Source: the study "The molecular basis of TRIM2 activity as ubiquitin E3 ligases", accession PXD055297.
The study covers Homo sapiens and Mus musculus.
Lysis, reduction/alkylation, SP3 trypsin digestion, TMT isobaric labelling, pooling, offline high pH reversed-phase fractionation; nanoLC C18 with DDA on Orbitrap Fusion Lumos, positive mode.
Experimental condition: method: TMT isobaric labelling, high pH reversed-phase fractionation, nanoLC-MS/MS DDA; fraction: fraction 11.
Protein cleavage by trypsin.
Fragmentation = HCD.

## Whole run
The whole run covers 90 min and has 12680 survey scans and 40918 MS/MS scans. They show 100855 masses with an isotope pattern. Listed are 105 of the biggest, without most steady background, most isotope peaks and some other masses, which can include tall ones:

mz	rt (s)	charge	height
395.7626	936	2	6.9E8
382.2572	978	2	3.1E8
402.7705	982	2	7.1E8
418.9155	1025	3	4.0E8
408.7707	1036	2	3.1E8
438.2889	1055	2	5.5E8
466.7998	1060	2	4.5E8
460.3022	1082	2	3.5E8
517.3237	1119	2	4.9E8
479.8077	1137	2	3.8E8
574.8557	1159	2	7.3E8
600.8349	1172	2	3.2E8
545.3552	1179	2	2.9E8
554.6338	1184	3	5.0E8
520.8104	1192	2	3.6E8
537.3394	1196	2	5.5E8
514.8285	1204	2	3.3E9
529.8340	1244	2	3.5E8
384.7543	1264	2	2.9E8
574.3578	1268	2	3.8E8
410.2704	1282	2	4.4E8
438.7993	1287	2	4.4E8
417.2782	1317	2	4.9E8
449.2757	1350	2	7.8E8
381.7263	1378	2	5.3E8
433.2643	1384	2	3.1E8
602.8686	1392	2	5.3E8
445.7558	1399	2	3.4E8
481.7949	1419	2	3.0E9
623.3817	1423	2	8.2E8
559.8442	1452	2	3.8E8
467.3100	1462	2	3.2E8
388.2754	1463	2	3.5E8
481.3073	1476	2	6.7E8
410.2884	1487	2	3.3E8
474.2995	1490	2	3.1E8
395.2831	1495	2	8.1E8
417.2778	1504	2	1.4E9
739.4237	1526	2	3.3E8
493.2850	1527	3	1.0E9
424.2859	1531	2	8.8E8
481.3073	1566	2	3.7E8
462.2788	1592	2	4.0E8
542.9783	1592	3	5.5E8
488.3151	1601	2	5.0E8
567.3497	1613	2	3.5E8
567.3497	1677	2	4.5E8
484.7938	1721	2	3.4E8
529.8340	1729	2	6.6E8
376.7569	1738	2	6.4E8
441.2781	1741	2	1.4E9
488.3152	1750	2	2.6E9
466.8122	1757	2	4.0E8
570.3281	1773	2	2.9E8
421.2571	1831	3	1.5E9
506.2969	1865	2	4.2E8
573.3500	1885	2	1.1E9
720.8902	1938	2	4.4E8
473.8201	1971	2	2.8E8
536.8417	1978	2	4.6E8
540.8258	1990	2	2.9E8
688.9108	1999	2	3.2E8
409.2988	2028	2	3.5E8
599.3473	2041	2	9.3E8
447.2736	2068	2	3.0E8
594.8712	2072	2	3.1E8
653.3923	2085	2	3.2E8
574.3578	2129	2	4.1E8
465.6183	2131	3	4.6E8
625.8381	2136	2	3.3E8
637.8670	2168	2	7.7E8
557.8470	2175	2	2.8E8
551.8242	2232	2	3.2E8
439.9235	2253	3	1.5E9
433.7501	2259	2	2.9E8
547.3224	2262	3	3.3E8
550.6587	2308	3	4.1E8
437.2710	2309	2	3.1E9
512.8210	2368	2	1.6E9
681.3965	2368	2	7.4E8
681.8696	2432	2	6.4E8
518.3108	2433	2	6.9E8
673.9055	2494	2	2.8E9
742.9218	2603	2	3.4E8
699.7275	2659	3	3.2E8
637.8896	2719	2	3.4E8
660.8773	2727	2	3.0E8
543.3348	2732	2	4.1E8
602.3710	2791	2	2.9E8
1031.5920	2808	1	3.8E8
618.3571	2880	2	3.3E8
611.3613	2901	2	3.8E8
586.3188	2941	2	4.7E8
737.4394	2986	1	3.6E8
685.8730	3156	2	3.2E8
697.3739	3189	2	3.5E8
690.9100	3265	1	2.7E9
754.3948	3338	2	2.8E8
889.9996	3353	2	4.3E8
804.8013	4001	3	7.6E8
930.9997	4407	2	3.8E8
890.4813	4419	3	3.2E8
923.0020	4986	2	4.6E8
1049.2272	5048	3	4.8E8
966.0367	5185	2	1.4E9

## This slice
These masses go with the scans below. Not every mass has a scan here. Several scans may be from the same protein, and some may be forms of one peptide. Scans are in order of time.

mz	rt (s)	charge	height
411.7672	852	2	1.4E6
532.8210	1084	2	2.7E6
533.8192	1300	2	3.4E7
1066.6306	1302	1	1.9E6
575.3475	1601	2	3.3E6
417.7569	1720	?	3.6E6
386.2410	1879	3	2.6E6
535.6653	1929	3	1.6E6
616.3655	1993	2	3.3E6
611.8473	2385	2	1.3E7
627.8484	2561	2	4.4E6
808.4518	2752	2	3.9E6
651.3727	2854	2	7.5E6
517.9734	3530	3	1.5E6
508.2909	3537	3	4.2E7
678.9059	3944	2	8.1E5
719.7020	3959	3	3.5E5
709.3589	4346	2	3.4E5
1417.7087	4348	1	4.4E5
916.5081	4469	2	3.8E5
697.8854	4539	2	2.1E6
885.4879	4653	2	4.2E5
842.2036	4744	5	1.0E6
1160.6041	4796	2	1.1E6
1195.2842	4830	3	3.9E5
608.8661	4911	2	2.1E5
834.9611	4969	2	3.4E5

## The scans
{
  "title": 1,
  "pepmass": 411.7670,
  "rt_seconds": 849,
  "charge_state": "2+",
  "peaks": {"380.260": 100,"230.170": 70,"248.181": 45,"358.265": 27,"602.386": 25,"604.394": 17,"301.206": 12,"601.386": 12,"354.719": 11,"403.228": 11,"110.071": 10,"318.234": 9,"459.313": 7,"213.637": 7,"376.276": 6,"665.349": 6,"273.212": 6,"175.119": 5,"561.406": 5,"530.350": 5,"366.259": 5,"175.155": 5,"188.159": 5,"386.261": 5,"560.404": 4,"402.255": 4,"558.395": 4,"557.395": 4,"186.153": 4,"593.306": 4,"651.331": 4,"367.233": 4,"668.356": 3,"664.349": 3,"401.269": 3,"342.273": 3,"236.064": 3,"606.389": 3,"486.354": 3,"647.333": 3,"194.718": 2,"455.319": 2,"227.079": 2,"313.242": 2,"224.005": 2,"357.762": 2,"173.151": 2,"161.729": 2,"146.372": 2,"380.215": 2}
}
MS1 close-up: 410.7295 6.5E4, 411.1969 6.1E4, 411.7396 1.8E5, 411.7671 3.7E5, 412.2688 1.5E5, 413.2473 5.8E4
Best match: no reliable match

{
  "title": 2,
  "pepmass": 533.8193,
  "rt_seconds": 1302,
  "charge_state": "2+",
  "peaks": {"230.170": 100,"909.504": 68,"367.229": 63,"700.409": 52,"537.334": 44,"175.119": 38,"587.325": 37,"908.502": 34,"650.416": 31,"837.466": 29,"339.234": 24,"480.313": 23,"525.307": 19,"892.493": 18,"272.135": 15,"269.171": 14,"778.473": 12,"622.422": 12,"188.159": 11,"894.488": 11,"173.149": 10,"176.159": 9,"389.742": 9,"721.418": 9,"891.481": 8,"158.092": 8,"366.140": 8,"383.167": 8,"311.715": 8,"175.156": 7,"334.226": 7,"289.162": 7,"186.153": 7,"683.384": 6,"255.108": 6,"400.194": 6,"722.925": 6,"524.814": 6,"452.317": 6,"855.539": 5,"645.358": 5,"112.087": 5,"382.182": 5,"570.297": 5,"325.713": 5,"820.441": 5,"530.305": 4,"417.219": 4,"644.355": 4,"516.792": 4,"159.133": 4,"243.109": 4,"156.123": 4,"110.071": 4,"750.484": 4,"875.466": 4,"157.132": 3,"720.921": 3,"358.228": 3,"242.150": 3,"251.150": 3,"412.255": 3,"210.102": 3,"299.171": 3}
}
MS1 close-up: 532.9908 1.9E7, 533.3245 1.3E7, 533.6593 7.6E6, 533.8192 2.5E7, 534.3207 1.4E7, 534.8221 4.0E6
Best match: (tmt)-HLGLQNR 99%
From: Mesoderm-specific transcript protein (Mest, Q07646)
Fragment ions:
* 110.071 = imm. H
* 112.087 = imm. R-NH3
* 158.092 = y1-NH3
* 175.119 = y1
* 230.170 = intact tag
* 242.150 = int. LQ
* 243.109 = int. QN
* 272.135 = y2-NH3
* 289.162 = y2
* 299.171 = int. GLQ
* 325.713 = b4++
* 339.234 = a1
* 367.229 = b1
* 389.742 = b5++
* 400.194 = y3-NH3
* 412.255 = int. LGLQ
* 417.219 = y3
* 452.317 = a2
* 480.313 = b2
* 524.814 = p-H2O++
* 525.307 = p-NH3++
* 530.305 = y4
* 537.334 = b3
* 570.297 = y5-NH3
* 587.325 = y5
* 622.422 = a4
* 650.416 = b4
* 683.384 = y6-NH3
* 700.409 = y6
* 750.484 = a5
* 778.473 = b5

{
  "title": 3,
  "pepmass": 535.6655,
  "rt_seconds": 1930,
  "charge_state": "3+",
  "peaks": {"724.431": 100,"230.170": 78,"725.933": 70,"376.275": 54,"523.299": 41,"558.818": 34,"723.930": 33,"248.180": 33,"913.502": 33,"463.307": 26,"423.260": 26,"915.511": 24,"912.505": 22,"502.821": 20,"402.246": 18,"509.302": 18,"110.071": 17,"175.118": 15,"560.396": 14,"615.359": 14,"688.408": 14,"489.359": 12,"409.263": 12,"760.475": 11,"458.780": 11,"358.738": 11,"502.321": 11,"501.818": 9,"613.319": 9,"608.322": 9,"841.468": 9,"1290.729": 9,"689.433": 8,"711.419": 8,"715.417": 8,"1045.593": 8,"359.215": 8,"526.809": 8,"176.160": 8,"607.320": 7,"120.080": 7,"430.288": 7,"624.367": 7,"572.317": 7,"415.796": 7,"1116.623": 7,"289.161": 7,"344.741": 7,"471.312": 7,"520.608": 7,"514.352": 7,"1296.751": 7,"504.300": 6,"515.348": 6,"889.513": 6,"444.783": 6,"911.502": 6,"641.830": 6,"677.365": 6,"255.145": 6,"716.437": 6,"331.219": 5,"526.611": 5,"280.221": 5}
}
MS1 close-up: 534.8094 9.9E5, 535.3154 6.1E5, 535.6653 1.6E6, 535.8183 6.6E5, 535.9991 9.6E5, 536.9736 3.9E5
Best match: no reliable match

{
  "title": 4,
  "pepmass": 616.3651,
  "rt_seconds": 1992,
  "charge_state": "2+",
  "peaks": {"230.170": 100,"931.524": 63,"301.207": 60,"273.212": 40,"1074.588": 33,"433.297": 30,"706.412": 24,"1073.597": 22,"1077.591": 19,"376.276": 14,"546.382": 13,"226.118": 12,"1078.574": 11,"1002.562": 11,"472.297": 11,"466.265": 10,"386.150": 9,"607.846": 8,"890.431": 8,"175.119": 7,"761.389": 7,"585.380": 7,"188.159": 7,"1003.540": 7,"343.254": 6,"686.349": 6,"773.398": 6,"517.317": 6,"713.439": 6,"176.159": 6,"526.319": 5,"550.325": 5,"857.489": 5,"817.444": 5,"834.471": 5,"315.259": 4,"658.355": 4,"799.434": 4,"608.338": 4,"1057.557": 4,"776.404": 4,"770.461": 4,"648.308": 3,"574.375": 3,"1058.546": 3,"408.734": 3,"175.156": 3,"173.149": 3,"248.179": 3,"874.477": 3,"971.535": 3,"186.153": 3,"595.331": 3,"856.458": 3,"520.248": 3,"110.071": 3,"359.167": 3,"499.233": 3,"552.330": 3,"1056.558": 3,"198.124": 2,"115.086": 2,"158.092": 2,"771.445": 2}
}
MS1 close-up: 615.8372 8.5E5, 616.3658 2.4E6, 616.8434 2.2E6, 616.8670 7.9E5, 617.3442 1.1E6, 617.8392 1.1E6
Best match: (tmt)-APQC(cam)LGK(tmt) 99%
From: Heterogeneous nuclear ribonucleoprotein U (Hnrnpu, Q8VEK3)
Fragment ions:
* 198.124 = int. PQ-CO
* 226.118 = int. PQ
* 230.170 = intact tag
* 273.212 = a1
* 301.207 = b1
* 376.276 = y1
* 386.150 = int. PQC(cam)
* 433.297 = y2
* 466.265 = y6++
* 499.233 = int. PQC(cam)L
* 526.319 = b3
* 546.382 = y3
* 607.846 = p-NH3++
* 658.355 = a4
* 686.349 = b4
* 706.412 = y4
* 799.434 = b5
* 817.444 = y5-NH3
* 834.471 = y5
* 856.458 = b6
* 931.524 = y6
Probably co-isolated: (tmt)-LELQGSNSR/2 at m/z 616.84, with y1 175.119, b2 472.297, y5 520.248, b3 585.380, y6 648.308, b4 713.439, y7 761.389, b5 770.461, b6 857.489, y8 890.431, b7 971.535

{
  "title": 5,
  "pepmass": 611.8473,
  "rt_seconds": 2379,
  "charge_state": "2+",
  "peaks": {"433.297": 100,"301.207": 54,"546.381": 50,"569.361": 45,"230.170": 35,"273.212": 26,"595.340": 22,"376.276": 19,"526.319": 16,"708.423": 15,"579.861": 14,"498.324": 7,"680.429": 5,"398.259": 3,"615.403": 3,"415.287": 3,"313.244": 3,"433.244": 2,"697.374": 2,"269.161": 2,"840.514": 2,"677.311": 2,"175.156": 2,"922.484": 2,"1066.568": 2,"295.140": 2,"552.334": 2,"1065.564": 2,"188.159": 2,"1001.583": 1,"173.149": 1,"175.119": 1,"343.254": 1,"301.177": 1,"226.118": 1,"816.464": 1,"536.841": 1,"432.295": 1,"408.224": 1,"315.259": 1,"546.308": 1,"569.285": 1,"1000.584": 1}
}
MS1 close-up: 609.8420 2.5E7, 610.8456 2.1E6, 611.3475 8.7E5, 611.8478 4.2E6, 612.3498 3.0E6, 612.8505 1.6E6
Against scan 4, this peptide measures about 9.04 Da lighter. The peaks in common include that scan's b1, b3, y1, y2 and y3. Shifted by that mass: that scan's b4 to 677.311, y4 to 697.374, y6 to 922.484.
Best match: (tmt)-APQC(triox)LGK(tmt) 90%
From: Heterogeneous nuclear ribonucleoprotein U (Hnrnpu, Q8VEK3)
Fragment ions:
* 226.118 = int. PQ
* 230.170 = intact tag
* 273.212 = a1
* 301.207 = b1
* 376.276 = y1
* 398.259 = b2
* 415.287 = y2-H2O
* 433.297 = y2
* 498.324 = a3
* 526.319 = b3
* 546.381 = y3
* 677.311 = b4
* 697.374 = y4
* 922.484 = y6

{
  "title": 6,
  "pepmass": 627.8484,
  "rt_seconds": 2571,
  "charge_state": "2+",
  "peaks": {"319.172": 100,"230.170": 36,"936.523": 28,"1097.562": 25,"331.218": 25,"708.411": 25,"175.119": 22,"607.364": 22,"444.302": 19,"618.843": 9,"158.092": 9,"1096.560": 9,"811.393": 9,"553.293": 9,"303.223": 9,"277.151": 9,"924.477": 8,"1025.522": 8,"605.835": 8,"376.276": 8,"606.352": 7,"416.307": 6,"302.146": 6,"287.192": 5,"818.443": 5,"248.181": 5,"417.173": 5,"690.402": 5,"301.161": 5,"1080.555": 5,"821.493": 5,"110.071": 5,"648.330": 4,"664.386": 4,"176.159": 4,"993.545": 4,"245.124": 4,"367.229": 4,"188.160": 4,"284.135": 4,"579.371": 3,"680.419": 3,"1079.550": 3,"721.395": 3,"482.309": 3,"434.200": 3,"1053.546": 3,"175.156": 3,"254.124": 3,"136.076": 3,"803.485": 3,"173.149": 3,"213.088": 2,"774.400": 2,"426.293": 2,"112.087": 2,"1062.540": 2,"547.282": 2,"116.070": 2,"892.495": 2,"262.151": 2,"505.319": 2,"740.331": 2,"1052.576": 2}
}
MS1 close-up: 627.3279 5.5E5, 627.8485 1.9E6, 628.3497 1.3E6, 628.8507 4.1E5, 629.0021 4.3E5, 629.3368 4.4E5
Best match: (tmt)-TIYTIDGSR 99%
From: Serine/threonine-protein kinase DCLK2 (Dclk2, Q6PGN3)
Fragment ions:
* 112.087 = imm. R-NH3
* 136.076 = imm. Y
* 158.092 = y1-NH3
* 175.119 = y1
* 230.170 = intact tag
* 245.124 = y2-NH3
* 262.151 = y2
* 301.161 = y3-H2O
* 302.146 = y3-NH3
* 303.223 = a1
* 319.172 = y3
* 331.218 = b1
* 416.307 = a2
* 417.173 = y4-NH3
* 426.293 = b2-H2O
* 434.200 = y4
* 444.302 = b2
* 547.282 = y5
* 579.371 = a3
* 607.364 = b3
* 618.843 = p-H2O++
* 648.330 = y6
* 680.419 = a4
* 690.402 = b4-H2O
* 708.411 = b4
* 803.485 = b5-H2O
* 811.393 = y7
* 821.493 = b5
* 924.477 = y8
* 936.523 = b6
* 993.545 = b7

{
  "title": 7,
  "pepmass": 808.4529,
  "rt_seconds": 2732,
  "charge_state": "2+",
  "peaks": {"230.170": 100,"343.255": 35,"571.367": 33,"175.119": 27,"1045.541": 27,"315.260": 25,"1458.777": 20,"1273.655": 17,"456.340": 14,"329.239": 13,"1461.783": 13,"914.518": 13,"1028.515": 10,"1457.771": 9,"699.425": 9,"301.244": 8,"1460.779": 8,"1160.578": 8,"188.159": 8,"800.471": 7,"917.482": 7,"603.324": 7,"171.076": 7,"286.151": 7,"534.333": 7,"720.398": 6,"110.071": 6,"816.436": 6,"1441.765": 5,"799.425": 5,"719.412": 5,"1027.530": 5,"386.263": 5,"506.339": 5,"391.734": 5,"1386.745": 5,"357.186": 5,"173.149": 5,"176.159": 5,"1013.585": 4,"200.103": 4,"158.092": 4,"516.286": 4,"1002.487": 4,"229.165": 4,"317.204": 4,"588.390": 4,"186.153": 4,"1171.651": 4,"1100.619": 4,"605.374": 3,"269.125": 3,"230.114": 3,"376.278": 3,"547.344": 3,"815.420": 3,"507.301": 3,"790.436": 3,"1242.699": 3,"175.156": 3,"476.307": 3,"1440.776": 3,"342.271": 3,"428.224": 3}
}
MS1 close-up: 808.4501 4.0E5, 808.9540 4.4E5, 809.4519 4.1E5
Best match: (tmt)-ILDQTNVSAAAQR 99%
From: Heterogeneous nuclear ribonucleoprotein U (Hnrnpu, Q8VEK3)
Fragment ions:
* 158.092 = y1-NH3
* 175.119 = y1
* 200.103 = int. AQ
* 230.114 = int. QT
* 230.170 = intact tag
* 286.151 = y2-NH3
* 315.260 = a1
* 343.255 = b1
* 357.186 = y3-NH3
* 428.224 = y4-NH3
* 456.340 = b2
* 516.286 = y5
* 571.367 = b3
* 603.324 = y6
* 699.425 = b4
* 800.471 = b5
* 816.436 = y8
* 914.518 = b6
* 917.482 = y9
* 1013.585 = b7
* 1027.530 = y10-H2O
* 1028.515 = y10-NH3
* 1045.541 = y10
* 1100.619 = b8
* 1160.578 = y11
* 1171.651 = b9
* 1242.699 = b10
* 1273.655 = y12

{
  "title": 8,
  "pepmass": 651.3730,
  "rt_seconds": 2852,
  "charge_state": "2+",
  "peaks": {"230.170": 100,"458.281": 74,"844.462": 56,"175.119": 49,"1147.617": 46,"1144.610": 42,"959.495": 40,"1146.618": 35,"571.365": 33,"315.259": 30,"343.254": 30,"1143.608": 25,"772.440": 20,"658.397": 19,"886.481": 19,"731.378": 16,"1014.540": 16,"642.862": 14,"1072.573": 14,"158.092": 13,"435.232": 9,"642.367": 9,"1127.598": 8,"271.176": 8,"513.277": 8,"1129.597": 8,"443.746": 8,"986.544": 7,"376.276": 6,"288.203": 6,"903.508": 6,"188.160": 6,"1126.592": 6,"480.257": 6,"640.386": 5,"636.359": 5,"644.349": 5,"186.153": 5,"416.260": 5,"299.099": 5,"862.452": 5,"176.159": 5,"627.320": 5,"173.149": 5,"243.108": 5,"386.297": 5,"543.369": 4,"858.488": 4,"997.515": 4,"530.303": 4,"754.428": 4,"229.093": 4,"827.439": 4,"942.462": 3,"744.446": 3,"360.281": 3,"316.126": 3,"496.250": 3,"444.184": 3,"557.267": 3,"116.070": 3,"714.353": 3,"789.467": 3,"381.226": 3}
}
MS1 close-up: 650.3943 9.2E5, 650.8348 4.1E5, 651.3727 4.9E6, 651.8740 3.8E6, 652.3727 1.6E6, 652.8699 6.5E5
Best match: (tmt)-LDISNNQLR 99%
From: Leucine-rich repeat transmembrane protein FLRT2 (Flrt2, Q8BLU0)
Fragment ions:
* 158.092 = y1-NH3
* 175.119 = y1
* 229.093 = int. NN
* 230.170 = intact tag
* 243.108 = int. NQ
* 271.176 = y2-NH3
* 288.203 = y2
* 315.259 = a1
* 316.126 = int. SNN
* 343.254 = b1
* 416.260 = y3
* 444.184 = int. SNNQ
* 458.281 = b2
* 513.277 = y4-NH3
* 530.303 = y4
* 543.369 = a3
* 571.365 = b3
* 627.320 = y5-NH3
* 640.386 = b4-H2O
* 642.367 = p-H2O++
* 642.862 = p-NH3++
* 644.349 = y5
* 658.397 = b4
* 714.353 = y6-NH3
* 731.378 = y6
* 744.446 = a5
* 754.428 = b5-H2O
* 772.440 = b5
* 827.439 = y7-NH3
* 844.462 = y7
* 858.488 = a6
* 886.481 = b6
* 942.462 = y8-NH3
* 959.495 = y8
* 986.544 = a7
* 997.515 = b7-NH3
* 1014.540 = b7

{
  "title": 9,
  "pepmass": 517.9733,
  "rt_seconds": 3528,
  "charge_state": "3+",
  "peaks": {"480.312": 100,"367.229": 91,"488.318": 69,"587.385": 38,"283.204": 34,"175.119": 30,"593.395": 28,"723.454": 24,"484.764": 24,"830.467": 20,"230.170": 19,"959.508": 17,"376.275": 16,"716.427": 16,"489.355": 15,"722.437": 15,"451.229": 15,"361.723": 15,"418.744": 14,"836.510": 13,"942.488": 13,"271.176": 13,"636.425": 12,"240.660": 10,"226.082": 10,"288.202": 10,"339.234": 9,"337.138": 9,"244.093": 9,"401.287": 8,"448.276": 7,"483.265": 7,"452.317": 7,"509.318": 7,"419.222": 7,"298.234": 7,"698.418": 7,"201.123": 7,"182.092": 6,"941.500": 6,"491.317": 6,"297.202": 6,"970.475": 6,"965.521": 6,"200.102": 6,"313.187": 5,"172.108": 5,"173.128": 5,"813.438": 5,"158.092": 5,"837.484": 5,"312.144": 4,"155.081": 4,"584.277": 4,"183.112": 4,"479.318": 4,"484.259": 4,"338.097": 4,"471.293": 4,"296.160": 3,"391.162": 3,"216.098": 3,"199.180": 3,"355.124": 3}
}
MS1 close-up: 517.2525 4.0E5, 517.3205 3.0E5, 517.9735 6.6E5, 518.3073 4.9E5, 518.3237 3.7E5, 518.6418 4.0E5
Best match: (tmt)-HLIENEVSILR 99%
From: Serine/threonine-protein kinase DCLK2 (Dclk2, Q6PGN3)
Fragment ions:
* 158.092 = y1-NH3
* 173.128 = int. SI-CO
* 175.119 = y1
* 183.112 = int. SI-H2O
* 201.123 = int. SI
* 216.098 = int. EN-CO
* 226.082 = int. EN-H2O
* 230.170 = intact tag
* 240.660 = b2++
* 244.093 = int. EN
* 271.176 = y2-NH3
* 288.202 = y2
* 297.202 = b3++
* 339.234 = a1
* 361.723 = b4++
* 367.229 = b1
* 401.287 = y3
* 418.744 = b5++
* 452.317 = a2
* 471.293 = y4-NH3
* 480.312 = b2
* 483.265 = b6++
* 488.318 = y4
* 587.385 = y5
* 593.395 = b3
* 698.418 = y6-H2O
* 716.427 = y6
* 722.437 = b4
* 813.438 = y7-NH3
* 830.467 = y7
* 941.500 = y8-H2O
* 942.488 = y8-NH3
* 959.508 = y8
* 965.521 = b6

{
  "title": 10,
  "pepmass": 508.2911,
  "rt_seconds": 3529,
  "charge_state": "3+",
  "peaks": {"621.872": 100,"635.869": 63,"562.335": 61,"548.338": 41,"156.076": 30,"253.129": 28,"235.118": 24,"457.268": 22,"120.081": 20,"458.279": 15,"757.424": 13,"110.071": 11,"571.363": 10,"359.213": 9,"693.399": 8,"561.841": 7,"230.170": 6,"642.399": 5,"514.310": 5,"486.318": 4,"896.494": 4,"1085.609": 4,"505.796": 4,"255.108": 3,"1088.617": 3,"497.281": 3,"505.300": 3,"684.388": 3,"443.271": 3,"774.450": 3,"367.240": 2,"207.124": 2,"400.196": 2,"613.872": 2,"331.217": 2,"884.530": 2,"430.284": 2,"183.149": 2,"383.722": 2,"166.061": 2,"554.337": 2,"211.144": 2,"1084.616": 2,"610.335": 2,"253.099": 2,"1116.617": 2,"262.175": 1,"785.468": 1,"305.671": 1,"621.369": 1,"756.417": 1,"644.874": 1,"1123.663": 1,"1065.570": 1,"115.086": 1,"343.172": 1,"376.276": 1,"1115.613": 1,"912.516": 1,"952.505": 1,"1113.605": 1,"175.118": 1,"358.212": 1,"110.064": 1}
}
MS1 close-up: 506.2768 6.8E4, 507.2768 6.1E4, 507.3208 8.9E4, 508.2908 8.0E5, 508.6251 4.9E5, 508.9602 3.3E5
Best match: (tmt)-EVLADRPLFPH 99%
From: Heterogeneous nuclear ribonucleoprotein U (Hnrnpu, Q8VEK3)
Fragment ions:
* 110.071 = imm. H
* 120.081 = imm. F
* 156.076 = y1
* 183.149 = int. PL-CO
* 211.144 = int. PL
* 230.170 = intact tag
* 235.118 = y2-H2O
* 253.129 = y2
* 305.671 = y5++
* 331.217 = a1
* 343.172 = int. ADR
* 358.212 = int. PLF
* 359.213 = b1
* 383.722 = y6++
* 400.196 = y3
* 430.284 = a2
* 457.268 = b6++
* 458.279 = b2
* 497.281 = b7-NH3++
* 505.796 = b7++
* 514.310 = int. RPLF
* 562.335 = b8++
* 571.363 = b3
* 610.335 = y5
* 635.869 = b9++
* 642.399 = b4
* 684.388 = b10++
* 757.424 = b5
* 896.494 = b6-NH3
* 952.505 = y8
* 1065.570 = y9
* 1123.663 = b8

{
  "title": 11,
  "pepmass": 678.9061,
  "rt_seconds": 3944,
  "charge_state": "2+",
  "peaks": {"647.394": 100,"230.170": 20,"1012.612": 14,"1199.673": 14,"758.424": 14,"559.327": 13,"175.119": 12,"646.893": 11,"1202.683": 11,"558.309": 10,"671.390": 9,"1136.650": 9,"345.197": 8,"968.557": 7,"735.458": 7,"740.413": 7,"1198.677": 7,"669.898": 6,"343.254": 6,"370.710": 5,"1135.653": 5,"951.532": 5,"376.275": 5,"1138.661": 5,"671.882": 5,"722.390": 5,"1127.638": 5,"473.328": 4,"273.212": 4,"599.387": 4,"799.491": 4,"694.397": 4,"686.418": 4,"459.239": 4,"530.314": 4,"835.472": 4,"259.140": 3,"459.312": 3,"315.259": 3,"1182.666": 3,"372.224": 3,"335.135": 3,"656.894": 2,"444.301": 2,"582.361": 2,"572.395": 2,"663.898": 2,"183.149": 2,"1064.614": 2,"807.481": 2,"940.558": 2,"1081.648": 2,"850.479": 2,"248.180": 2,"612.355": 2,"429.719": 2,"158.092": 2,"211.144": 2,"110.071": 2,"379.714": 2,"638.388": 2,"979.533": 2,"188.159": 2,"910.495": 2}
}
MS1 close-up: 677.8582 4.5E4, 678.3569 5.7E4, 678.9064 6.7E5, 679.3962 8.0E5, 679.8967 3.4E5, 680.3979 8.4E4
Best match: (tmt)-DGGVLSPILTR 99%
From: Mesoderm-specific transcript protein (Mest, Q07646)
Fragment ions:
* 158.092 = y1-NH3
* 175.119 = y1
* 230.170 = intact tag
* 259.140 = y2-NH3
* 345.197 = b1
* 372.224 = y3-NH3
* 459.239 = b3
* 530.314 = a4
* 558.309 = b4
* 582.361 = y5-NH3
* 599.387 = y5
* 669.898 = p-H2O++
* 671.390 = b5
* 686.418 = y6
* 740.413 = b6-H2O
* 758.424 = b6
* 940.558 = a8
* 968.557 = b8
* 1012.612 = y10
* 1081.648 = b9

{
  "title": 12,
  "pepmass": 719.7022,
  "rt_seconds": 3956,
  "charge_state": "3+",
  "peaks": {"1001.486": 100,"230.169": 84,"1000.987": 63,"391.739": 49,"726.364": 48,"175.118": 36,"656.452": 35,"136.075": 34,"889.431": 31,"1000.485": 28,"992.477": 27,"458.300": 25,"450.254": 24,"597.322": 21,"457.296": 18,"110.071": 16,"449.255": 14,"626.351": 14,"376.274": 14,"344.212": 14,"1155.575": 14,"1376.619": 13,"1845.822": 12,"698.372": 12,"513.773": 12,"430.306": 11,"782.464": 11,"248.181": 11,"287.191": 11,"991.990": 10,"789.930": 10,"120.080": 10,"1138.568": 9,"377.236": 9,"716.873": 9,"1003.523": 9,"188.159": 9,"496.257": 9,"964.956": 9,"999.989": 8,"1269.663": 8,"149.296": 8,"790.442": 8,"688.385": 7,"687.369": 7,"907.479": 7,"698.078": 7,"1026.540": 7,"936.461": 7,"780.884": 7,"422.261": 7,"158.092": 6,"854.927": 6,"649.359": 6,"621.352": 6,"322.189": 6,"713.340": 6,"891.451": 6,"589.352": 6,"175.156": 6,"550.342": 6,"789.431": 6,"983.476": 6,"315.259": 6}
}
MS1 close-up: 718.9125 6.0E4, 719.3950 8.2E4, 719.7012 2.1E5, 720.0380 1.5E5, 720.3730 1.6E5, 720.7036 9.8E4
Best match: (tmt)-GYFEYIEEDK(tmt)YSR 99%
From: Heterogeneous nuclear ribonucleoprotein U (Hnrnpu, Q8VEK3) (or a close relative)
Fragment ions:
* 120.080 = imm. F
* 136.075 = imm. Y
* 158.092 = y1-NH3
* 175.118 = y1
* 230.169 = intact tag
* 287.191 = b1
* 391.739 = y4++
* 422.261 = a2
* 449.255 = y5++
* 450.254 = b2
* 513.773 = y6++
* 597.322 = b3
* 698.372 = a4
* 726.364 = b4
* 780.884 = y10++
* 782.464 = y4
* 889.431 = b5
* 983.476 = b12-NH3++
* 991.990 = b12++
* 1026.540 = y6
* 1155.575 = y7

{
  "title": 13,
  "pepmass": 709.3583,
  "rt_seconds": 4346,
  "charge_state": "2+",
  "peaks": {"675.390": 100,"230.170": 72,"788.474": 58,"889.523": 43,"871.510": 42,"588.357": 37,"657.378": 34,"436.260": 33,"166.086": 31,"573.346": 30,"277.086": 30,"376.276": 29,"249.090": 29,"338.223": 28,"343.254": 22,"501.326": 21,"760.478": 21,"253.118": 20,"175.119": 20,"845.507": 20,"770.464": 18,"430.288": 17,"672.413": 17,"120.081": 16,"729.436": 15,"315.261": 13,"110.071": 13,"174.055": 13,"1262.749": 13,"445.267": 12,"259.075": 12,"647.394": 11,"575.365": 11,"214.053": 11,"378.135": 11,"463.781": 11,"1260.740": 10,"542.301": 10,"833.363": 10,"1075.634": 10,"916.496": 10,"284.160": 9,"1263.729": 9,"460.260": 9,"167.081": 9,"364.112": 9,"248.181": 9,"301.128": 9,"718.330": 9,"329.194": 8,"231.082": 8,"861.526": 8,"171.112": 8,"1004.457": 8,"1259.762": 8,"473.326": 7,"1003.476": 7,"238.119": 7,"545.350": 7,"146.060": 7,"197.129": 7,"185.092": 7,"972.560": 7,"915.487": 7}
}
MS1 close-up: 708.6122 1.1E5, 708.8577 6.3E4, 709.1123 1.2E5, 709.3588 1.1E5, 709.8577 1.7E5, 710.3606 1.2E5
Best match: (tmt)-LSASSLTM(ox)ESF 99%
From: Heterogeneous nuclear ribonucleoprotein U (Hnrnpu, Q8VEK3)
Fragment ions:
* 120.081 = imm. F
* 166.086 = y1
* 230.170 = intact tag
* 231.082 = int. TM(ox)-H2O
* 249.090 = int. TM(ox)
* 253.118 = y2
* 259.075 = int. M(ox)E-H2O
* 277.086 = int. M(ox)E
* 315.261 = a1
* 343.254 = b1
* 378.135 = int. TM(ox)E
* 430.288 = b2
* 473.326 = a3
* 501.326 = b3
* 588.357 = b4
* 647.394 = a5
* 657.378 = b5-H2O
* 675.390 = b5
* 760.478 = a6
* 770.464 = b6-H2O
* 788.474 = b6
* 861.526 = a7
* 871.510 = b7-H2O
* 889.523 = b7
* 972.560 = b8-CH4SO

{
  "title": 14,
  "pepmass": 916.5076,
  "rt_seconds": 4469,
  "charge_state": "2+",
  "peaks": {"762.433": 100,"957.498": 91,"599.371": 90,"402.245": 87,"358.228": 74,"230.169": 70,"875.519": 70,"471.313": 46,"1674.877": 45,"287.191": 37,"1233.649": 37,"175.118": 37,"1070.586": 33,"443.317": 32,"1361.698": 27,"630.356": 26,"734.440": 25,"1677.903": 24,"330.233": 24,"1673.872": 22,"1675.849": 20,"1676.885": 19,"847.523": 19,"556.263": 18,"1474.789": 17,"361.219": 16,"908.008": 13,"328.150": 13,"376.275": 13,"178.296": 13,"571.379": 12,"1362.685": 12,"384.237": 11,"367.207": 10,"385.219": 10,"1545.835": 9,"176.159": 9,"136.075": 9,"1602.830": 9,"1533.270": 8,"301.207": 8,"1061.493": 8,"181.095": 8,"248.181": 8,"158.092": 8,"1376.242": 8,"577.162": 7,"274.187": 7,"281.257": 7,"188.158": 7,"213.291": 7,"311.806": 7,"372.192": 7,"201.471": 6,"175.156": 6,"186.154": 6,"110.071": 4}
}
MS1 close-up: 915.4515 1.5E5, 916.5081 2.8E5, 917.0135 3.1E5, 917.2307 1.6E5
Best match: (tmt)-GAIQYIPTELDQVR 99%
From: Eukaryotic translation initiation factor 3 subunit M (Eif3m, Q99JX4)
Fragment ions:
* 136.075 = imm. Y
* 158.092 = y1-NH3
* 175.118 = y1
* 230.169 = intact tag
* 274.187 = y2
* 287.191 = b1
* 328.150 = int. PTE
* 330.233 = a2
* 358.228 = b2
* 384.237 = y3-H2O
* 385.219 = y3-NH3
* 402.245 = y3
* 443.317 = a3
* 471.313 = b3
* 556.263 = int. PTELD
* 571.379 = a4
* 599.371 = b4
* 630.356 = y5
* 734.440 = a5
* 762.433 = b5
* 847.523 = a6
* 875.519 = b6
* 957.498 = y8
* 1070.586 = y9
* 1233.649 = y10
* 1361.698 = y11
* 1474.789 = y12
* 1545.835 = y13

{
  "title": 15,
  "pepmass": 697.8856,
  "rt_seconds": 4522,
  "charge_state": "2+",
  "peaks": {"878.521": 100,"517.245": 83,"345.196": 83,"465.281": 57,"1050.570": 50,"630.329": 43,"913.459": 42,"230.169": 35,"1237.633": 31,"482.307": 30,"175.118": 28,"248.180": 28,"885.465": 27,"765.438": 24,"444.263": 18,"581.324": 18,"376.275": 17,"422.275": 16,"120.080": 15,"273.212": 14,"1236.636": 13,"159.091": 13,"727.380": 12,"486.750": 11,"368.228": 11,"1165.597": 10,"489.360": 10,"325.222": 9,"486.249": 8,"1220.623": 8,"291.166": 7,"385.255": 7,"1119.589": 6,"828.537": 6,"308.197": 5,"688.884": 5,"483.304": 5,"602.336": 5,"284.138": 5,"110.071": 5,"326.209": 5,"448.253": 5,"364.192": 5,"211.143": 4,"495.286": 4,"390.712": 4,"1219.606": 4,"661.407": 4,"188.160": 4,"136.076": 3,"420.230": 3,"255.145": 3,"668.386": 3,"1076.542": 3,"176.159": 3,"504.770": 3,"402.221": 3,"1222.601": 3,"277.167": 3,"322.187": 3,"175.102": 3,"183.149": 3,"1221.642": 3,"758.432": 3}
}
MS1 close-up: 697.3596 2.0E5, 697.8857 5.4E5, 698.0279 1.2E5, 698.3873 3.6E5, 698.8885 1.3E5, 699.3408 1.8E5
Best match: (tmt)-N(deam)GDLPWPPLR 99%
From: Dihydrofolate reductase (Dhfr, P00375)
Fragment ions:
* 159.091 = imm. W
* 175.118 = y1
* 183.149 = int. LP-CO
* 211.143 = int. LP
* 230.169 = intact tag
* 284.138 = int. PW
* 308.197 = int. PPL
* 345.196 = b1
* 368.228 = y3-NH3
* 385.255 = y3
* 402.221 = b2
* 465.281 = y4-NH3
* 482.307 = y4
* 517.245 = b3
* 602.336 = a4
* 630.329 = b4
* 668.386 = y5
* 688.884 = p-H2O++
* 727.380 = b5
* 765.438 = y6
* 878.521 = y7
* 885.465 = a6
* 913.459 = b6
* 1050.570 = y9

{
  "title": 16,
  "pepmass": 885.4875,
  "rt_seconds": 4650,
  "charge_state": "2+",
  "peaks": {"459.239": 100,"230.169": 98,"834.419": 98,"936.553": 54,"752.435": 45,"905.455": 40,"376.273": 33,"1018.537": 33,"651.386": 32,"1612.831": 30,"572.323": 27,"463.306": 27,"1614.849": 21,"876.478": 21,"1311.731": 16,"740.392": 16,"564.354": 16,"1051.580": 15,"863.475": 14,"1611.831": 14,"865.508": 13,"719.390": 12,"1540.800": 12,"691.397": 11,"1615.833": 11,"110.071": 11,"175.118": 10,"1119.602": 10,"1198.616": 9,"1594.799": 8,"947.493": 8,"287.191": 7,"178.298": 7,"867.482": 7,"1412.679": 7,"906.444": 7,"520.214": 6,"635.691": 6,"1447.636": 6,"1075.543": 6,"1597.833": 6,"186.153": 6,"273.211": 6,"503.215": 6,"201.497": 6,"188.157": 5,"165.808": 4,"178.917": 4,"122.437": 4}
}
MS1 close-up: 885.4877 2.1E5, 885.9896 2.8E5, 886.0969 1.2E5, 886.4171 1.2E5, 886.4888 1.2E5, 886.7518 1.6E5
Best match: (tmt)-GGDLFDAITSTSK(tmt) 90%
Fragment ions:
* 230.169 = intact tag
* 287.191 = b1
* 376.273 = y1
* 459.239 = b3
* 463.306 = y2
* 564.354 = y3
* 572.323 = b4
* 651.386 = y4
* 691.397 = a5
* 719.390 = b5
* 752.435 = y5
* 834.419 = b6
* 876.478 = p-H2O++
* 905.455 = b7
* 936.553 = y7
* 1018.537 = b8
* 1051.580 = y8
* 1311.731 = y10

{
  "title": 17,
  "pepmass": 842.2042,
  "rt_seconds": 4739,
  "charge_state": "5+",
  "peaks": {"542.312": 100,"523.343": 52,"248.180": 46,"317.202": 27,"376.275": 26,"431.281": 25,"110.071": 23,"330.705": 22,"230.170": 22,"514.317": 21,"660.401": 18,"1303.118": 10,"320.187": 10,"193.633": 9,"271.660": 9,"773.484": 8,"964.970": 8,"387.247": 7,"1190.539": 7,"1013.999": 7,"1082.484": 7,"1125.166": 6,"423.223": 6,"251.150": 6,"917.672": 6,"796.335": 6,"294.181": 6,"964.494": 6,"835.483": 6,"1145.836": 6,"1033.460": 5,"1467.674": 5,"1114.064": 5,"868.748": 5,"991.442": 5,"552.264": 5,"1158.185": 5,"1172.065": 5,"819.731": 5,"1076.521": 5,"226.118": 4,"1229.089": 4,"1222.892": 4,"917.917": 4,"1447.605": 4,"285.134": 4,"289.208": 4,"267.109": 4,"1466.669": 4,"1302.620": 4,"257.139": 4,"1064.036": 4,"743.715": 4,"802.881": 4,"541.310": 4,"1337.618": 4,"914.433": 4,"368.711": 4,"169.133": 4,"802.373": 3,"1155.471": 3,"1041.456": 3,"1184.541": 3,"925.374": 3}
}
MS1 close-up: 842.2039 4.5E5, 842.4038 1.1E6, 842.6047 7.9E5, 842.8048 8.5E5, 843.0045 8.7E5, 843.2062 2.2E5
Best match: (tmt)-SPQPPVEEEDEHFDDTVVC(cam)LDTYNC(cam)DLHFK(tmt)I 90%
From: Heterogeneous nuclear ribonucleoprotein U (Hnrnpu, Q8VEK3)
Fragment ions:
* 110.071 = imm. H
* 230.170 = intact tag
* 289.208 = a1
* 294.181 = int. PPV
* 317.202 = b1
* 387.247 = y4++
* 423.223 = int. PPVE
* 514.317 = a3
* 542.312 = b3
* 552.264 = int. PPVEE
* 773.484 = y4
* 802.373 = b12++
* 802.881 = b12++ isotope
* 819.731 = y18+++
* 835.483 = b6
* 868.748 = y19+++
* 914.433 = y20+++
* 1013.999 = y14++
* 1041.456 = b16++
* 1082.484 = b17-NH3++
* 1114.064 = y16++
* 1229.089 = y18++
* 1302.620 = y19++
* 1303.118 = y19++ isotope
* 1466.669 = b11
* 1467.674 = b11 isotope

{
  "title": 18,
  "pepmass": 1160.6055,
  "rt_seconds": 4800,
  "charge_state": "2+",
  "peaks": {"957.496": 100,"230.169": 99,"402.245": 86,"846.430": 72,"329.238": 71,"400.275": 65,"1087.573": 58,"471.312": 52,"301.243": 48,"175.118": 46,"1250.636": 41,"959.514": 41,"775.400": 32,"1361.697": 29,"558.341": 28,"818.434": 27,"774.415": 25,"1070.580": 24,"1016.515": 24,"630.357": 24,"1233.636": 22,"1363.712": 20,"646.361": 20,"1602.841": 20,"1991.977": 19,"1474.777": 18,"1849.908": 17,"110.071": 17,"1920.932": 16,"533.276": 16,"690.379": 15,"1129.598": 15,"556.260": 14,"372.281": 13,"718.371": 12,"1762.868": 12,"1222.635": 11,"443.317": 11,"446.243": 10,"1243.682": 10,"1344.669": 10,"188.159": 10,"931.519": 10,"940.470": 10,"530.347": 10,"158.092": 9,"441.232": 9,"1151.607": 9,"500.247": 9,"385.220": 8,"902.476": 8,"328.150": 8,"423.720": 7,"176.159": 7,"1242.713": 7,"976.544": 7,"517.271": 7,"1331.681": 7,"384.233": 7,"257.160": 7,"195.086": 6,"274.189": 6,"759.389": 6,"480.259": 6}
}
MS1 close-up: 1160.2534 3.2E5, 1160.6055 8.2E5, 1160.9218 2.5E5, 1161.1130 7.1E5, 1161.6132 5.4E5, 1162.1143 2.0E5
Relative to scan 14, the neutral mass is about 488.20 Da heavier. Recurring here: scan 14's y2, y3, y5, y8, y9, y10, y11 and y12. Moved by the same mass: that scan's b1 to 775.400 (b6 here), b2 to 846.430 (b7 here), b3 to 959.514 (b8 here), b4 to 1087.573 (b9 here), b5 to 1250.636 (b10 here).
Best match: (tmt)-VAASC(cam)GAIQYIPTELDQVR 90%
From: Eukaryotic translation initiation factor 3 subunit M (Eif3m, Q99JX4)
Fragment ions:
* 158.092 = y1-NH3
* 175.118 = y1
* 230.169 = intact tag
* 257.160 = y2-NH3
* 274.189 = y2
* 301.243 = a1
* 328.150 = int. PTE
* 329.238 = b1
* 372.281 = a2
* 384.233 = y3-H2O
* 385.220 = y3-NH3
* 400.275 = b2
* 402.245 = y3
* 441.232 = int. IPTE
* 443.317 = a3
* 471.312 = b3
* 500.247 = y4-NH3
* 517.271 = y4
* 530.347 = a4
* 556.260 = int. PTELD
* 558.341 = b4
* 630.357 = y5
* 690.379 = a5
* 718.371 = b5
* 759.389 = y6
* 775.400 = b6
* 818.434 = a7
* 846.430 = b7
* 931.519 = a8
* 940.470 = y8-NH3
* 957.496 = y8
* 959.514 = b8
* 1070.580 = y9
* 1087.573 = b9
* 1151.607 = p-H2O++
* 1222.635 = a10
* 1233.636 = y10
* 1250.636 = b10
* 1344.669 = y11-NH3
* 1361.697 = y11
* 1363.712 = b11
* 1474.777 = y12
* 1602.841 = y14
* 1762.868 = y15
* 1849.908 = y16
* 1920.932 = y17
* 1991.977 = y18

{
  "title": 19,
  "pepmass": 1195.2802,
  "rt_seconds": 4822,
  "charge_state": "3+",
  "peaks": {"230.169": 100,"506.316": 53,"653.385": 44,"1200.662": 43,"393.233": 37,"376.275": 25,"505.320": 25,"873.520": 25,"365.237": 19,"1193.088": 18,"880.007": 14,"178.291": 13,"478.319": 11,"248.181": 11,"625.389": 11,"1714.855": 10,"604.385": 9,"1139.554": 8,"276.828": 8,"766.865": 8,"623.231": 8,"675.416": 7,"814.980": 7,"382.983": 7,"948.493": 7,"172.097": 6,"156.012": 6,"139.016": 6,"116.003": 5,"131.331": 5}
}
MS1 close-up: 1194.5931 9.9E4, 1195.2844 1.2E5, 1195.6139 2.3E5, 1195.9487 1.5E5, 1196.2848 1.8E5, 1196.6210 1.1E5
Best match: (tmt)-YLFPSEVELDC(cam)EDEAK(tmt)PETPTAVEK(tmt) 90%
From: Transmembrane protein 128 (Tmem128, Q9CZB9)
Fragment ions:
* 230.169 = intact tag
* 365.237 = a1
* 376.275 = y1
* 393.233 = b1
* 478.319 = a2
* 505.320 = y2
* 506.316 = b2
* 604.385 = y3
* 625.389 = a3
* 653.385 = b3
* 675.416 = y4
* 814.980 = y11++
* 873.520 = y6
* 948.493 = b6-H2O
* 1200.662 = y9

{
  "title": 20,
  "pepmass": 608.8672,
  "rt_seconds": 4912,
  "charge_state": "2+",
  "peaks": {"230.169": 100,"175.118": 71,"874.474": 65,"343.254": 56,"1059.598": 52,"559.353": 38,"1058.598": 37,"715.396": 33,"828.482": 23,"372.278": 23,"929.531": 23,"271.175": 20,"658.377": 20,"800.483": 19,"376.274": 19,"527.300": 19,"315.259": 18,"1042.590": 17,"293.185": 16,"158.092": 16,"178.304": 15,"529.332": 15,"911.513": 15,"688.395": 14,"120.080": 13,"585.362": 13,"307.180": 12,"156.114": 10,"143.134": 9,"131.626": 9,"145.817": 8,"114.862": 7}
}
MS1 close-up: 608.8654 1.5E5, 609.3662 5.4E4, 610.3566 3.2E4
Best match: (tmt)-IWEGLTLR 99%
From: Mesoderm-specific transcript protein (Mest, Q07646)
Fragment ions:
* 158.092 = y1-NH3
* 175.118 = y1
* 230.169 = intact tag
* 271.175 = y2-NH3
* 315.259 = a1
* 343.254 = b1
* 529.332 = b2
* 559.353 = y5
* 658.377 = b3
* 688.395 = y6
* 715.396 = b4
* 800.483 = a5
* 828.482 = b5
* 874.474 = y7
* 911.513 = b6-H2O
* 929.531 = b6

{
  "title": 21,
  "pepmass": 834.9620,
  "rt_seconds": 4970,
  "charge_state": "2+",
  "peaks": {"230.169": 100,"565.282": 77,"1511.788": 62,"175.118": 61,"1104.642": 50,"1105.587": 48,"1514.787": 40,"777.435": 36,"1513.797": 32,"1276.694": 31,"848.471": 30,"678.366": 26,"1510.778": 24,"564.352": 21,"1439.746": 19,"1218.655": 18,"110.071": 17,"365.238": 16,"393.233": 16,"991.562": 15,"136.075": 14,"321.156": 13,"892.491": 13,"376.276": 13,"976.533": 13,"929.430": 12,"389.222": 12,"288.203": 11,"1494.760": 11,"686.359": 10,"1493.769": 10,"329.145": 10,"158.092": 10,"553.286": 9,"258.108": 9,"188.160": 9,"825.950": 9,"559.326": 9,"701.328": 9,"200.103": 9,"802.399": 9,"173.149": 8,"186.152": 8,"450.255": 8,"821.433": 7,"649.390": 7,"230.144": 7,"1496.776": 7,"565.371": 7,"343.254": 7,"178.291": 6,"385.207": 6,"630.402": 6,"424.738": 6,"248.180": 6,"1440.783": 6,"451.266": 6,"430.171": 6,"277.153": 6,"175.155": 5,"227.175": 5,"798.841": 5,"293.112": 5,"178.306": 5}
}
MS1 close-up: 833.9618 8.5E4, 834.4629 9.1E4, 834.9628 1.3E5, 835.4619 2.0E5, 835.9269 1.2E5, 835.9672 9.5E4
Best match: (tmt)-YGDIVAQELLYR 99%
From: Mesoderm-specific transcript protein (Mest, Q07646)
Fragment ions:
* 136.075 = imm. Y
* 158.092 = y1-NH3
* 175.118 = y1
* 200.103 = int. AQ
* 227.175 = int. LL
* 230.169 = intact tag
* 258.108 = int. QE
* 277.153 = int. LY
* 321.156 = y2-NH3
* 329.145 = int. AQE
* 365.238 = a1
* 385.207 = int. GDIV
* 393.233 = b1
* 450.255 = b2
* 451.266 = y3
* 564.352 = y4
* 565.282 = b3
* 678.366 = b4
* 777.435 = b5
* 825.950 = p-H2O++
* 848.471 = b6
* 892.491 = y7
* 976.533 = b7
* 991.562 = y8
* 1104.642 = y9
* 1105.587 = b8
* 1218.655 = b9
* 1276.694 = y11

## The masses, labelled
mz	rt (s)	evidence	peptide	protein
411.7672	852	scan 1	unlabelled	-
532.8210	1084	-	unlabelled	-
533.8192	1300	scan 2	(tmt)-HLGLQNR	Mest
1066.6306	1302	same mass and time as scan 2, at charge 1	(tmt)-HLGLQNR	Mest
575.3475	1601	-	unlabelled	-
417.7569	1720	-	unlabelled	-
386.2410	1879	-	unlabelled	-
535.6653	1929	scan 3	unlabelled	-
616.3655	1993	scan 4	(tmt)-APQC(cam)LGK(tmt)	Hnrnpu
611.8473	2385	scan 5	(tmt)-APQC(triox)LGK(tmt)	Hnrnpu
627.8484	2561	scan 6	(tmt)-TIYTIDGSR	Dclk2
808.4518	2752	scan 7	(tmt)-ILDQTNVSAAAQR	Hnrnpu
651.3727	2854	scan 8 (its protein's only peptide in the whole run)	(tmt)-LDISNNQLR	Flrt2 (rests on one peptide)
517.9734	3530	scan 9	(tmt)-HLIENEVSILR	Dclk2
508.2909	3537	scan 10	(tmt)-EVLADRPLFPH	Hnrnpu
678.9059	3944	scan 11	(tmt)-DGGVLSPILTR	Mest
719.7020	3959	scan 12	(tmt)-GYFEYIEEDK(tmt)YSR	Hnrnpu (or a close relative)
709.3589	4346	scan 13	(tmt)-LSASSLTM(ox)ESF	Hnrnpu
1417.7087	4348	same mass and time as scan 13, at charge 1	(tmt)-LSASSLTM(ox)ESF	Hnrnpu
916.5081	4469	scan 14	(tmt)-GAIQYIPTELDQVR	Eif3m
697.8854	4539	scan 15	(tmt)-N(deam)GDLPWPPLR	Dhfr
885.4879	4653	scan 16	(tmt)-GGDLFDAITSTSK(tmt)	-
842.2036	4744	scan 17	(tmt)-SPQPPVEEEDEHFDDTVVC(cam)LDTYNC(cam)DLHFK(tmt)I	Hnrnpu
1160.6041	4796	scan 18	(tmt)-VAASC(cam)GAIQYIPTELDQVR	Eif3m
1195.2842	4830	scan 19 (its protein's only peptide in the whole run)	(tmt)-YLFPSEVELDC(cam)EDEAK(tmt)PETPTAVEK(tmt)	Tmem128 (rests on one peptide)
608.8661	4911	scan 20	(tmt)-IWEGLTLR	Mest
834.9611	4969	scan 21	(tmt)-YGDIVAQELLYR	Mest

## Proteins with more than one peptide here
- Scans 2, 11, 20 and 21: 4 peptides of Mesoderm-specific transcript protein (Mest, Q07646). These scans cover residues 88-95, 133-139, 148-159 and 196-206 of its 335 residues.
- Scans 4, 5, 7, 10, 12, 13 and 17: 6 peptides of Heterogeneous nuclear ribonucleoprotein U (Hnrnpu, Q8VEK3). These scans cover residues 232-244, 247-277, 282-292, 413-423, 535-541 and 554-566 of its 800 residues. 1 of the peptides could also come from a close relative.
- Scans 6 and 9: 2 peptides of Serine/threonine-protein kinase DCLK2 (Dclk2, Q6PGN3). These scans cover residues 122-130 and 434-444 of its 756 residues.
- Scans 14 and 18: 2 peptides of Eukaryotic translation initiation factor 3 subunit M (Eif3m, Q99JX4). These scans cover residues 130-148 of its 374 residues.